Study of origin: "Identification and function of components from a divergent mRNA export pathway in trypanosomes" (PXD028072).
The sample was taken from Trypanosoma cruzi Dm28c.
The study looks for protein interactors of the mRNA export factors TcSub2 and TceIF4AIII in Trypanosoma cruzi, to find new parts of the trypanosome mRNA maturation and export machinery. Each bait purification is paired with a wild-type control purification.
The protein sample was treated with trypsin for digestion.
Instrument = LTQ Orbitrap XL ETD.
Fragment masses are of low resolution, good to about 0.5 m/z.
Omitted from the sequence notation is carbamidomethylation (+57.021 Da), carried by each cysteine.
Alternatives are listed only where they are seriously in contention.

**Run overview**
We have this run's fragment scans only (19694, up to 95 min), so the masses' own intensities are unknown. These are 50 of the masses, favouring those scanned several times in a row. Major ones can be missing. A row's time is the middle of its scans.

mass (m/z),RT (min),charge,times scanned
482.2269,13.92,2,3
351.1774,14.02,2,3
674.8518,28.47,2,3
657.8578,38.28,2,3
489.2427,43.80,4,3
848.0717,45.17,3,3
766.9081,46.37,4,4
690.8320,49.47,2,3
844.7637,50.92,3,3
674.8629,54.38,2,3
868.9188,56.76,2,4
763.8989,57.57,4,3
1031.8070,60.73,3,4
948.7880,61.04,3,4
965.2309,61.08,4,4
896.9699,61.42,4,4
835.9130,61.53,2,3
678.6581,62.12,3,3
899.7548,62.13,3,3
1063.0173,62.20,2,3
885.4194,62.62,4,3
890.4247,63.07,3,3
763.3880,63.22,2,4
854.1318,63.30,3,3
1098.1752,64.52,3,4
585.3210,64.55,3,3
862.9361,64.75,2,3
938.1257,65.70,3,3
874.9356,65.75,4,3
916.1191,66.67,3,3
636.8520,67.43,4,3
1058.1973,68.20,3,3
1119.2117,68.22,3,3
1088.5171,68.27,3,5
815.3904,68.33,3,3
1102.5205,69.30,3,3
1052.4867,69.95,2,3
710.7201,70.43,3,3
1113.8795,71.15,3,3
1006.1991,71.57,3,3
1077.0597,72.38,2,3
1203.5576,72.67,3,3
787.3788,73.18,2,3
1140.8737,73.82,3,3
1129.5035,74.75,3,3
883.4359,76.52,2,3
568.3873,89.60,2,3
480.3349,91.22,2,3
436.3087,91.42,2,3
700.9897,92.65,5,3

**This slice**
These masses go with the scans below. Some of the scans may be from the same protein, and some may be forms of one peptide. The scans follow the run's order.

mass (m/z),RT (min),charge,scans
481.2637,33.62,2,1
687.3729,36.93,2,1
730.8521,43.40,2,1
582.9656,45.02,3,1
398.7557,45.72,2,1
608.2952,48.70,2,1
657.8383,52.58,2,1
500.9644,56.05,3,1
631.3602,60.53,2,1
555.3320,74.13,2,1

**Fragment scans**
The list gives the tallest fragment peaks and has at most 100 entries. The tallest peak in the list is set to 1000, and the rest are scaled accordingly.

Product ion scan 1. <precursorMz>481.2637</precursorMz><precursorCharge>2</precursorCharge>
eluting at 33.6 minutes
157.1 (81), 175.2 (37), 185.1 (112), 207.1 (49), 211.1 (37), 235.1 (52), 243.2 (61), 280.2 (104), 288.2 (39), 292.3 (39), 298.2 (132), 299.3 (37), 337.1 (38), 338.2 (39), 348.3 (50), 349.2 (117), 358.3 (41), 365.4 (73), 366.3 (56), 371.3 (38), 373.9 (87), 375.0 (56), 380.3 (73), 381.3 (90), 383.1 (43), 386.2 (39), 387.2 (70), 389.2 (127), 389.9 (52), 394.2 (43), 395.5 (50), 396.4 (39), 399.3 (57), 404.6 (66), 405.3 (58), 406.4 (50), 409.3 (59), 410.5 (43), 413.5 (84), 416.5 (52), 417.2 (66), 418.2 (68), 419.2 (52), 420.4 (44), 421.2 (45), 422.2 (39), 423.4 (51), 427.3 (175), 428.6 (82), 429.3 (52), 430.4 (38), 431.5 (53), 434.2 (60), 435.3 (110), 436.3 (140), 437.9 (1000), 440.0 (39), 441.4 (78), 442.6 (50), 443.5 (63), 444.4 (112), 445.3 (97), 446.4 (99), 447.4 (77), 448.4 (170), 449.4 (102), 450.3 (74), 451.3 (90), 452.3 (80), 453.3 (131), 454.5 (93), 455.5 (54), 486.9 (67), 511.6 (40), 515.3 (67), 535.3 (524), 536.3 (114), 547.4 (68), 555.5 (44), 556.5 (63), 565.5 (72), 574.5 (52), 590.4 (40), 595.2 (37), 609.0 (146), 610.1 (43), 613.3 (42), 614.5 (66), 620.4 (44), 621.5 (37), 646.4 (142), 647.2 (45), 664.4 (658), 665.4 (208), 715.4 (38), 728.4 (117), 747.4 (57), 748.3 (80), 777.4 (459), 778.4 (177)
Candidates:
  SPLESVTTK, 0.99
Protein: 2-methoxy-6-polyprenyl-1,4-benzoquinol methylase, mitochondrial (TCDM_02223, V5BWN5)
What each peak is: 349.2 -> y3+; 448.4 -> y4+; 535.3 -> y5+; 664.4 -> y6+; 777.4 -> y7+; 389.2 -> y7++; 437.9 -> y8++; 185.1 -> b2+; 298.2 -> b3+; 427.3 -> b4+; 613.3 -> b6+; 646.4 -> y6-H2O+; 280.2 -> b3-H2O+; 409.3 -> b4-H2O+; 157.1 -> a2+; 536.3 -> y5+ isotope; 647.2 -> y6-H2O+ isotope; 665.4 -> y6+ isotope; 778.4 -> y7+ isotope

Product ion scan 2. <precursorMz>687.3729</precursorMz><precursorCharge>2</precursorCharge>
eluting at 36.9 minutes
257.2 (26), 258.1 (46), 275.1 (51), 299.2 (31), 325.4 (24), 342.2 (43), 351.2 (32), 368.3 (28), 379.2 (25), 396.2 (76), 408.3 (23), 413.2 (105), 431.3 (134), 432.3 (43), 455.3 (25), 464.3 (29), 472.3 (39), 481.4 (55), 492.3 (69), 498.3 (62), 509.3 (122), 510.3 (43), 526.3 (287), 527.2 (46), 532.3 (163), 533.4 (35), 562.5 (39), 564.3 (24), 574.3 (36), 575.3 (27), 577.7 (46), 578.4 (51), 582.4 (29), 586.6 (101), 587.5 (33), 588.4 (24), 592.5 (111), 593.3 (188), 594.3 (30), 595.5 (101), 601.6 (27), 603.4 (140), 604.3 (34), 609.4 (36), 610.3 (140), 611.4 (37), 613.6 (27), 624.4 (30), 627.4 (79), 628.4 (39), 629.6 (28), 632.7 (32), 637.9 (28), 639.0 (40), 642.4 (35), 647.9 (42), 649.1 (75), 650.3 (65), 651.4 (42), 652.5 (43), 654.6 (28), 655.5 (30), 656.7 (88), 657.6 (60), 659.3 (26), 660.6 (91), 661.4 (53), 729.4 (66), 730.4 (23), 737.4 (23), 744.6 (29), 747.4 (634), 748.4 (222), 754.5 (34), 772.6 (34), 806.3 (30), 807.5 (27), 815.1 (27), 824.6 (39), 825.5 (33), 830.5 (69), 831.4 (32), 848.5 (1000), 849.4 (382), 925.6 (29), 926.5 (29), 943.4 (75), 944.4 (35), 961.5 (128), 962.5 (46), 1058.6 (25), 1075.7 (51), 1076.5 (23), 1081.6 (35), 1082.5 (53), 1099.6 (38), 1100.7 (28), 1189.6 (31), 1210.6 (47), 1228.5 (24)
Candidates:
  ALNNLTGSATGVQK, 0.99
Protein: Mitochondrial carrier protein (TCDM_00839, V5BVW0)
What each peak is: 275.1 -> y2+; 431.3 -> y4+; 532.3 -> y5+; 603.4 -> y6+; 747.4 -> y8+; 848.5 -> y9+; 961.5 -> y10+; 1189.6 -> y12+; 595.5 -> y12++; 299.2 -> b3+; 413.2 -> b4+; 526.3 -> b5+; 627.4 -> b6+; 1099.6 -> b12+; 258.1 -> y2-NH3+; 729.4 -> y8-H2O+; 830.5 -> y9-H2O+; 1058.6 -> y11-NH3+; 586.6 -> y12-H2O++; 396.2 -> b4-NH3+; 509.3 -> b5-NH3+; 609.4 -> b6-H2O+; 610.3 -> b6-NH3+; 754.5 -> b8-NH3+; 926.5 -> b10-NH3+; 1081.6 -> b12-H2O+; 1082.5 -> b12-NH3+; 1210.6 -> b13-NH3+; 498.3 -> a5+; 432.3 -> y4+ isotope; 510.3 -> b5-NH3+ isotope; 527.2 -> b5+ isotope; 533.4 -> y5+ isotope; 604.3 -> y6+ isotope; 611.4 -> b6-NH3+ isotope; 628.4 -> b6+ isotope; 748.4 -> y8+ isotope; 849.4 -> y9+ isotope; 962.5 -> y10+ isotope; 1100.7 -> b12+ isotope

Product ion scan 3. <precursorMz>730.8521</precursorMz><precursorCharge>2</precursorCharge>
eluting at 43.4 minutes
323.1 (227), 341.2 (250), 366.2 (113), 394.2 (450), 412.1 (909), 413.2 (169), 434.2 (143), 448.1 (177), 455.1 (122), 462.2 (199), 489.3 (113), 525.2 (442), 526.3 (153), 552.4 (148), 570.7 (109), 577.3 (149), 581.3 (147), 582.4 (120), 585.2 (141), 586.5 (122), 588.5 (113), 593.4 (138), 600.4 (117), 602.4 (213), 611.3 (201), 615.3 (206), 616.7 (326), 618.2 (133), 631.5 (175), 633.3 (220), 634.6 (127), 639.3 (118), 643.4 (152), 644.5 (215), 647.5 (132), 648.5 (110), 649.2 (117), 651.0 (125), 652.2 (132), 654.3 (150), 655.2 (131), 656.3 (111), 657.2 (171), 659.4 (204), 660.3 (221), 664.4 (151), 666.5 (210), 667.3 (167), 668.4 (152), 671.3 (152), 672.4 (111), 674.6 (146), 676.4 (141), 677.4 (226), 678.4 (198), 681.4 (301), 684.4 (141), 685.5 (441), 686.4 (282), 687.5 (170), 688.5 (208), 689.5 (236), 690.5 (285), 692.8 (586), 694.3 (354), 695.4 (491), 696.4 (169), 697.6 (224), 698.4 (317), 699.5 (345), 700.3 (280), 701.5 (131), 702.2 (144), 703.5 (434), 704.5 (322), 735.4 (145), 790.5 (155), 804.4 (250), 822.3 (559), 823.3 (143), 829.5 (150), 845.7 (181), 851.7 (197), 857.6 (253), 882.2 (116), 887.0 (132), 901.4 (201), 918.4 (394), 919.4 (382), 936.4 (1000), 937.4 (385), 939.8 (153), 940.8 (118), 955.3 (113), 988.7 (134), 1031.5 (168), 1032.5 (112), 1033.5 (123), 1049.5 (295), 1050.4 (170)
Candidates:
  (-17.03)-QQTALNSGTDSSLR, 0.99
Protein: Mitochondrial carrier protein (TCDM_00839, V5BVW0)
What each peak is: 462.2 -> y4+; 577.3 -> y5+; 735.4 -> y7+; 822.3 -> y8+; 936.4 -> y9+; 1049.5 -> y10+; 341.2 -> b3+; 412.1 -> b4+; 525.2 -> b5+; 639.3 -> b6+; 660.3 -> y6-H2O+; 1031.5 -> y10-H2O+; 323.1 -> b3-H2O+; 394.2 -> b4-H2O+; 611.3 -> a6+ or y12++; 413.2 -> b4+ isotope; 526.3 -> b5+ isotope; 823.3 -> y8+ isotope; 937.4 -> y9+ isotope; 1032.5 -> y10-H2O+ isotope; 1050.4 -> y10+ isotope

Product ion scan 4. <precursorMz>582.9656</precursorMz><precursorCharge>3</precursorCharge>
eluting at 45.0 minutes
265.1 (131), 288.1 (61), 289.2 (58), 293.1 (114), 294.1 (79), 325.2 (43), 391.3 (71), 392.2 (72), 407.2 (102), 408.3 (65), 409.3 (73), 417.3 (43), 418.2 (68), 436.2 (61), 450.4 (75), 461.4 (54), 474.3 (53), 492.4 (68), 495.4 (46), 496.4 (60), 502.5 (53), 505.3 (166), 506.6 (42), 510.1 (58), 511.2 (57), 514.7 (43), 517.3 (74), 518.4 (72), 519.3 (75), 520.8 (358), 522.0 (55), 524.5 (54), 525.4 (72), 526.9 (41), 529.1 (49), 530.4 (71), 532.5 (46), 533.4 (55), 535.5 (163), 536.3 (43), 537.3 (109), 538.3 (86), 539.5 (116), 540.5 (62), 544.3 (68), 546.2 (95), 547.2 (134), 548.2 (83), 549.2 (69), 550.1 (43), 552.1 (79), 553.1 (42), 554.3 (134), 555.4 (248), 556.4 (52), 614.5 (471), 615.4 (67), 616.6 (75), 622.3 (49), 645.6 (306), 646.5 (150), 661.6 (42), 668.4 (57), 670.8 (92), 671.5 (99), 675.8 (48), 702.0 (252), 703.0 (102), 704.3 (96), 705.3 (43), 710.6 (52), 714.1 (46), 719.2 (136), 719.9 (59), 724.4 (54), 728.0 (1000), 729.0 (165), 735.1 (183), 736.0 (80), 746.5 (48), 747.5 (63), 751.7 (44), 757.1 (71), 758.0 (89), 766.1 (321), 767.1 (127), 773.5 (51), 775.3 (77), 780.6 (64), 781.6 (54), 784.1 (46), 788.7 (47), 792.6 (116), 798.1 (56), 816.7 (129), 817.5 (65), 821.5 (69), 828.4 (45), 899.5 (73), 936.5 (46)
Candidates:
  YENLTGGIACIHTAVK, 0.99
Protein: 2-methoxy-6-polyprenyl-1,4-benzoquinol methylase, mitochondrial (TCDM_02223, V5BWN5)
What each peak is: 418.2 -> y4+; 555.4 -> y5+; 668.4 -> y6+; 828.4 -> y7+; 899.5 -> y8+; 535.5 -> y10++; 614.5 -> y12++; 670.8 -> y13++; 728.0 -> y14++; 293.1 -> b2+; 407.2 -> b3+; 537.3 -> y5-H2O+; 265.1 -> a2+; 556.4 -> y5+ isotope

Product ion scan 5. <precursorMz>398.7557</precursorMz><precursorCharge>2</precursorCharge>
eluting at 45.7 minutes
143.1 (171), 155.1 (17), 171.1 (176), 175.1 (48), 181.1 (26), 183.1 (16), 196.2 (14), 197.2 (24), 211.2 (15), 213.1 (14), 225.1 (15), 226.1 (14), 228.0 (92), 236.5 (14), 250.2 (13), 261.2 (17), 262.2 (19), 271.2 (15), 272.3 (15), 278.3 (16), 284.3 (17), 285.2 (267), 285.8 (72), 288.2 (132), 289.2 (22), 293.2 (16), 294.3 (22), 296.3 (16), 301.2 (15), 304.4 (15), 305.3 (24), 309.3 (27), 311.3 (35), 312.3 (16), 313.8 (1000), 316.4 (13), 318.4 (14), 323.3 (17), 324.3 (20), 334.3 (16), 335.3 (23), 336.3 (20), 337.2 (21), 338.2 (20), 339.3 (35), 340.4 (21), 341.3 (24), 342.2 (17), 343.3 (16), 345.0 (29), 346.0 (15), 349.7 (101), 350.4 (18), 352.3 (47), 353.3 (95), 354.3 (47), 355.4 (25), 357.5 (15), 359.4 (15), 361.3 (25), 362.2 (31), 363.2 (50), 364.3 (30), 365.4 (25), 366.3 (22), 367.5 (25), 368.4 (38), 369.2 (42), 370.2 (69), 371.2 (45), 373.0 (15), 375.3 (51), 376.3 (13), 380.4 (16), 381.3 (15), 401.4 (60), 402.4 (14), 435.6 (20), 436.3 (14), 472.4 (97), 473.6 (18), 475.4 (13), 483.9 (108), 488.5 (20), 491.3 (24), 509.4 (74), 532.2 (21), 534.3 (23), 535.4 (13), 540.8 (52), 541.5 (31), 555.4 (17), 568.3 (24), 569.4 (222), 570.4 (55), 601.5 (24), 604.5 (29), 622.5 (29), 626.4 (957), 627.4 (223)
Candidates:
  GLGPALLR, 0.99
Protein: Mitochondrial carrier protein (TCDM_00839, V5BVW0)
What each peak is: 175.1 -> y1+; 288.2 -> y2+; 401.4 -> y3+; 472.4 -> y4+; 569.4 -> y5+; 285.2 -> y5++; 626.4 -> y6+; 313.8 -> y6++; 171.1 -> b2+; 228.0 -> b3+; 509.4 -> b6+; 622.5 -> b7+; 491.3 -> b6-H2O+; 604.5 -> b7-H2O+; 143.1 -> a2+; 402.4 -> y3+ isotope; 473.6 -> y4+ isotope; 570.4 -> y5+ isotope; 627.4 -> y6+ isotope

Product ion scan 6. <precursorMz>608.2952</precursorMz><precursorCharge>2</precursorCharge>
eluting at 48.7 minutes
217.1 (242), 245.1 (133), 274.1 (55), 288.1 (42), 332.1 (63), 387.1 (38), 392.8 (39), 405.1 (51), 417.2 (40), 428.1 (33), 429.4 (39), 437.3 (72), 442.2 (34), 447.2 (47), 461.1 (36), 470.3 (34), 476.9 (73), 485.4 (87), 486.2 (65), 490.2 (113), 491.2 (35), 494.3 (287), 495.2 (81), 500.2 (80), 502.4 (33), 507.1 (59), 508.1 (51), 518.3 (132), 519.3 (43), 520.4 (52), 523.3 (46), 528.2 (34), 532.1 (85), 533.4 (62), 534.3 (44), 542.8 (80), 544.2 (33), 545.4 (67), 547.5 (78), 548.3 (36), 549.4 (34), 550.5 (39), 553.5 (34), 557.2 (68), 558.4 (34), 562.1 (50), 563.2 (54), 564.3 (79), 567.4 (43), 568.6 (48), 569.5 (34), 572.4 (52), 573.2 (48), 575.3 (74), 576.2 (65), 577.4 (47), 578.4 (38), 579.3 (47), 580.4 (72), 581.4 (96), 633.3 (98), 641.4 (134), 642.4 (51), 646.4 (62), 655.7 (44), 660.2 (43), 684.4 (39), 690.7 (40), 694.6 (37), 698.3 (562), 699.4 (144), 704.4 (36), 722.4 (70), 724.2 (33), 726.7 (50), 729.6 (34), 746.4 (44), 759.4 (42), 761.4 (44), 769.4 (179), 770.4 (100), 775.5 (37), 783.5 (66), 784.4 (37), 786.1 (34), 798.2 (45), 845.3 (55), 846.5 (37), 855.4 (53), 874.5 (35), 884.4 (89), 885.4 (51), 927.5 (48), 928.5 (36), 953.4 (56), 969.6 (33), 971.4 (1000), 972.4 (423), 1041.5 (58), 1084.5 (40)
Candidates:
  MISDAGFGYVR, 0.99
Protein: 2-methoxy-6-polyprenyl-1,4-benzoquinol methylase, mitochondrial (TCDM_02223, V5BWN5)
What each peak is: 274.1 -> y2+; 437.3 -> y3+; 494.3 -> y4+; 641.4 -> y5+; 698.3 -> y6+; 769.4 -> y7+; 884.4 -> y8+; 971.4 -> y9+; 1084.5 -> y10+; 542.8 -> y10++; 245.1 -> b2+; 332.1 -> b3+; 447.2 -> b4+; 518.3 -> b5+; 575.3 -> b6+; 722.4 -> b7+; 1041.5 -> b10+; 953.4 -> y9-H2O+; 500.2 -> b5-H2O+; 557.2 -> b6-H2O+; 217.1 -> a2+; 490.2 -> a5+; 495.2 -> y4+ isotope; 519.3 -> b5+ isotope; 642.4 -> y5+ isotope; 699.4 -> y6+ isotope; 770.4 -> y7+ isotope; 885.4 -> y8+ isotope; 972.4 -> y9+ isotope

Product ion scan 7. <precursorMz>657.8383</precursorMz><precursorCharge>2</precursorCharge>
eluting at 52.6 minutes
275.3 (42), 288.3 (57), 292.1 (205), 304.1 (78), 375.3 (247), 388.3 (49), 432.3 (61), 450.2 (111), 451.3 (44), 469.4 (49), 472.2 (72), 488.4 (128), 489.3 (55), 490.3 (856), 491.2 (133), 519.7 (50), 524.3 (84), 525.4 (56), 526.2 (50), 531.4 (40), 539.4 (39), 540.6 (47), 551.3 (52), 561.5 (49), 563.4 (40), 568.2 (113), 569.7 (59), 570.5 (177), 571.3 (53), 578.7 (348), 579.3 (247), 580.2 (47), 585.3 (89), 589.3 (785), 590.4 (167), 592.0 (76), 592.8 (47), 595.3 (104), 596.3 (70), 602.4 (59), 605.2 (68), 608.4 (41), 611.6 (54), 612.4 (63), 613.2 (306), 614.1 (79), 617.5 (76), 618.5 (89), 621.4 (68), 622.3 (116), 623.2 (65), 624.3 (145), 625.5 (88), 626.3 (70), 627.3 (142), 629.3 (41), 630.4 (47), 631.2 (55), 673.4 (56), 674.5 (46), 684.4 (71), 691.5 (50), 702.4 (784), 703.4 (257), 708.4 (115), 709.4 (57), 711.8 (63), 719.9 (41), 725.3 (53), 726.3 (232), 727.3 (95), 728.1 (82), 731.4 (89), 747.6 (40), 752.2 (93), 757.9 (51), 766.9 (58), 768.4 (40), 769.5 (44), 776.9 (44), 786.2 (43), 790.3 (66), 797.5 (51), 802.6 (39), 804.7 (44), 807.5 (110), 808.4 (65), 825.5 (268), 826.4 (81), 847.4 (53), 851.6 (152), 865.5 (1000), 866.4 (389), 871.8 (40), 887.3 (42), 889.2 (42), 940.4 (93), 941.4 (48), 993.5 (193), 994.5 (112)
Candidates:
  ASYQYLVDSIR, 0.99
Protein: 2-methoxy-6-polyprenyl-1,4-benzoquinol methylase, mitochondrial (TCDM_02223, V5BWN5)
What each peak is: 288.3 -> y2+; 375.3 -> y3+; 490.3 -> y4+; 589.3 -> y5+; 702.4 -> y6+; 865.5 -> y7+; 993.5 -> y8+; 578.7 -> y9++; 622.3 -> y10++; 450.2 -> b4+; 613.2 -> b5+; 726.3 -> b6+; 825.5 -> b7+; 940.4 -> b8+; 472.2 -> y4-H2O+; 684.4 -> y6-H2O+; 847.4 -> y7-H2O+; 304.1 -> b3-H2O+; 595.3 -> b5-H2O+; 708.4 -> b6-H2O+; 807.5 -> b7-H2O+; 451.3 -> b4+ isotope; 491.2 -> y4+ isotope; 590.4 -> y5+ isotope; 614.1 -> b5+ isotope; 703.4 -> y6+ isotope; 709.4 -> b6-H2O+ isotope; 727.3 -> b6+ isotope; 826.4 -> b7+ isotope; 866.4 -> y7+ isotope; 941.4 -> b8+ isotope; 994.5 -> y8+ isotope

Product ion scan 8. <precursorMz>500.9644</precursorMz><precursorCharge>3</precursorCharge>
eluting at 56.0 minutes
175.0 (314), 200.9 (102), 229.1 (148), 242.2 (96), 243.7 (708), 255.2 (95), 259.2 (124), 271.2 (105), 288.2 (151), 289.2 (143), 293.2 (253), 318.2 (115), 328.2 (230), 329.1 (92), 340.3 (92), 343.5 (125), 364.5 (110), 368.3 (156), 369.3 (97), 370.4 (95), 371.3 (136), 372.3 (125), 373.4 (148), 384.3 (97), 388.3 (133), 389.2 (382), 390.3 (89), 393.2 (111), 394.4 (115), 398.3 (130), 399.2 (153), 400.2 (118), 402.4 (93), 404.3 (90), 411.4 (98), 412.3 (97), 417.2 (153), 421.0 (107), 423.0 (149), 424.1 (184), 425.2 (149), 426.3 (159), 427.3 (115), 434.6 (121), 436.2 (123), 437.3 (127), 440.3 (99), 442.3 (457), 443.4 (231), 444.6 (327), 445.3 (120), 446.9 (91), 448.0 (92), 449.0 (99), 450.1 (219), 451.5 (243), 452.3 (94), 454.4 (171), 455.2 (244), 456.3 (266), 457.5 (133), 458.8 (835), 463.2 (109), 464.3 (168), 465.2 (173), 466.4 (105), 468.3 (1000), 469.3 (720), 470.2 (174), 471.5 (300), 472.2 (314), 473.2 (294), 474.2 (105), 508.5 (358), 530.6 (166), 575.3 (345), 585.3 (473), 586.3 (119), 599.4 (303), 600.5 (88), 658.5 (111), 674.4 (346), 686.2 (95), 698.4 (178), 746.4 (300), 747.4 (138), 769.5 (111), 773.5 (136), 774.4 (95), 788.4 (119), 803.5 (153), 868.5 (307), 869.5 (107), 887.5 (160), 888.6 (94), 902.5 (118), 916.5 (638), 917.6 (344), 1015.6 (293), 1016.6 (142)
Candidates:
  LKEEVFGLVPTLR, 0.99
Protein: 2-methoxy-6-polyprenyl-1,4-benzoquinol methylase, mitochondrial (TCDM_02223, V5BWN5)
What each peak is: 175.0 -> y1+; 288.2 -> y2+; 389.2 -> y3+; 243.7 -> y4++; 585.3 -> y5+; 698.4 -> y6+; 902.5 -> y8+; 242.2 -> b2+; 371.3 -> b3+; 599.4 -> b5+; 746.4 -> b6+; 803.5 -> b7+; 402.4 -> b7++; 916.5 -> b8+; 458.8 -> b8++; 1015.6 -> b9+; 508.5 -> b9++; 271.2 -> y2-NH3+; 390.3 -> y3+ isotope; 586.3 -> y5+ isotope; 600.5 -> b5+ isotope; 747.4 -> b6+ isotope; 917.6 -> b8+ isotope; 1016.6 -> b9+ isotope

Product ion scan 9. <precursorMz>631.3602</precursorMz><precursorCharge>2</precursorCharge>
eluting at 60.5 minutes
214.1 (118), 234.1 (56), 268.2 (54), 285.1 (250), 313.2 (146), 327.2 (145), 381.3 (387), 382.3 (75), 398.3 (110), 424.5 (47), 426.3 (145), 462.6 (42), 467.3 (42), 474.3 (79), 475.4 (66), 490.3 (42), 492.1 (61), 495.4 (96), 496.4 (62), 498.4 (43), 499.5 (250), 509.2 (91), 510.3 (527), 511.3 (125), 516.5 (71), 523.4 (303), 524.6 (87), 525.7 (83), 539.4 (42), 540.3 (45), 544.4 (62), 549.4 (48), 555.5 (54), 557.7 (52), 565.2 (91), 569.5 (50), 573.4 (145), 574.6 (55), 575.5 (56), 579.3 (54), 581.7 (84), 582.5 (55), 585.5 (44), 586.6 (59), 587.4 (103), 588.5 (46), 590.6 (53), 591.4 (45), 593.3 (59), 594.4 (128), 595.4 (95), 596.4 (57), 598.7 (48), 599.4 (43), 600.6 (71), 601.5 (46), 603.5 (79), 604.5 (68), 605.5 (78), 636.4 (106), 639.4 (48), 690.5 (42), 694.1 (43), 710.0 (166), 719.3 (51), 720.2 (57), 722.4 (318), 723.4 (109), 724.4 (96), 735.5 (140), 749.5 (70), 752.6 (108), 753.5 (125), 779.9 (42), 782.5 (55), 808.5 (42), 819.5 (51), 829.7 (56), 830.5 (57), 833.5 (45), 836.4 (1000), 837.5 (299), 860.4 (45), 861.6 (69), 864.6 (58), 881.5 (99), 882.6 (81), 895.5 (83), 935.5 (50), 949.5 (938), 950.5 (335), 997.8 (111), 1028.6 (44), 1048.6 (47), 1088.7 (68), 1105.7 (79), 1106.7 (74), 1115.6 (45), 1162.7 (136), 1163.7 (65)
Candidates:
  VGGVLNVLEFSK, 0.99
Protein: 2-methoxy-6-polyprenyl-1,4-benzoquinol methylase, mitochondrial (TCDM_02223, V5BWN5)
What each peak is: 234.1 -> y2+; 381.3 -> y3+; 510.3 -> y4+; 722.4 -> y6+; 836.4 -> y7+; 949.5 -> y8+; 1048.6 -> y9+; 1105.7 -> y10+; 1162.7 -> y11+; 214.1 -> b3+; 313.2 -> b4+; 426.3 -> b5+; 540.3 -> b6+; 639.4 -> b7+; 752.6 -> b8+; 881.5 -> b9+; 1028.6 -> b10+; 1115.6 -> b11+; 819.5 -> y7-NH3+; 1088.7 -> y10-NH3+; 523.4 -> b6-NH3+; 735.5 -> b8-NH3+; 864.6 -> b9-NH3+; 398.3 -> a5+; 382.3 -> y3+ isotope; 511.3 -> y4+ isotope; 524.6 -> b6-NH3+ isotope; 723.4 -> y6+ isotope; 837.5 -> y7+ isotope; 950.5 -> y8+ isotope; 1163.7 -> y11+ isotope

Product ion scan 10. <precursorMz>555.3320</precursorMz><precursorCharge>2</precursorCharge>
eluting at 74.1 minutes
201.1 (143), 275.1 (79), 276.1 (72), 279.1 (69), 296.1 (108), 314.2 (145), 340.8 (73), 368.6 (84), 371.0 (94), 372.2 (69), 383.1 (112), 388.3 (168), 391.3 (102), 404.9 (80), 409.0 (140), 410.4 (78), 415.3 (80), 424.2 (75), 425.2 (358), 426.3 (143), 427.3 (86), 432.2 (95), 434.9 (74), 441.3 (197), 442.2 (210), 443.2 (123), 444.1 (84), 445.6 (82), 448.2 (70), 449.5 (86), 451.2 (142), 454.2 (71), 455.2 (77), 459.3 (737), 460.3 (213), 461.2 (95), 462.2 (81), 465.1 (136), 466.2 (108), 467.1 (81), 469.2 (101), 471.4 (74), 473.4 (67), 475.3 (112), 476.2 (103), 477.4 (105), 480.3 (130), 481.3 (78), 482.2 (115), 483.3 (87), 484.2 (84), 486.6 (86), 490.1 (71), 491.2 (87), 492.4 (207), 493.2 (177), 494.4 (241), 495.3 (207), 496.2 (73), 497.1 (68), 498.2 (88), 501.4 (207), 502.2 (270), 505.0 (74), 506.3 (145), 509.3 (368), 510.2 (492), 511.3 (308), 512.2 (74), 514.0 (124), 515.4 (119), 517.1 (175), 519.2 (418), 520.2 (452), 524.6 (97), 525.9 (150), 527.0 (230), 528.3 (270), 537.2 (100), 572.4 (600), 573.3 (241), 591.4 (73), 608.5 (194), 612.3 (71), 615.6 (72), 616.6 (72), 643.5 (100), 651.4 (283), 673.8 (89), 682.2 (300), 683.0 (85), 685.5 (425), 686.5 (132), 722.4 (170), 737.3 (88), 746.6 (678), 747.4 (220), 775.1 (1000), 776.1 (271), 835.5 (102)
Candidates:
  (-17.03)-QIAELLALQK, 0.99
Protein: Uncharacterized protein (TCDM_04036, V5DIL5)
What each peak is: 275.1 -> y2+; 388.3 -> y3+; 459.3 -> y4+; 572.4 -> y5+; 685.5 -> y6+; 296.1 -> b3+; 425.2 -> b4+; 651.4 -> b6+; 722.4 -> b7+; 835.5 -> b8+; 441.3 -> y4-H2O+; 442.2 -> y4-NH3+; 279.1 -> b3-NH3+; 426.3 -> b4+ isotope; 460.3 -> y4+ isotope; 573.3 -> y5+ isotope; 686.5 -> y6+ isotope

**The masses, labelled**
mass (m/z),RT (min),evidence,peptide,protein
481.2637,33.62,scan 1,SPLESVTTK,"2-methoxy-6-polyprenyl-1,4-benzoquinol methylase, mitochondrial (V5BWN5)"
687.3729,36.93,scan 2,ALNNLTGSATGVQK,Mitochondrial carrier protein (V5BVW0)
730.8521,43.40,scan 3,(-17.03)-QQTALNSGTDSSLR,Mitochondrial carrier protein (V5BVW0)
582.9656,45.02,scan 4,YENLTGGIACIHTAVK,"2-methoxy-6-polyprenyl-1,4-benzoquinol methylase, mitochondrial (V5BWN5)"
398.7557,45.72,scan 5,GLGPALLR,Mitochondrial carrier protein (V5BVW0)
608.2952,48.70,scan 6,MISDAGFGYVR,"2-methoxy-6-polyprenyl-1,4-benzoquinol methylase, mitochondrial (V5BWN5)"
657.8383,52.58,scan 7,ASYQYLVDSIR,"2-methoxy-6-polyprenyl-1,4-benzoquinol methylase, mitochondrial (V5BWN5)"
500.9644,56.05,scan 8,LKEEVFGLVPTLR,"2-methoxy-6-polyprenyl-1,4-benzoquinol methylase, mitochondrial (V5BWN5)"
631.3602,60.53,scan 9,VGGVLNVLEFSK,"2-methoxy-6-polyprenyl-1,4-benzoquinol methylase, mitochondrial (V5BWN5)"
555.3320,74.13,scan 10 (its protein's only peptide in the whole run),(-17.03)-QIAELLALQK,Uncharacterized protein (V5DIL5) (rests on one peptide)

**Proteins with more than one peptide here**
- Scans 1, 4, 6, 7, 8 and 9: 6 peptides of 2-methoxy-6-polyprenyl-1,4-benzoquinol methylase, mitochondrial (TCDM_02223, V5BWN5). These scans cover residues 81-93, 168-179, 208-218, 229-255 and 266-274 of its 290 residues.
- Scans 2, 3 and 5: 3 peptides of Mitochondrial carrier protein (TCDM_00839, V5BVW0). These scans cover residues 128-141, 250-257 and 275-288 of its 293 residues.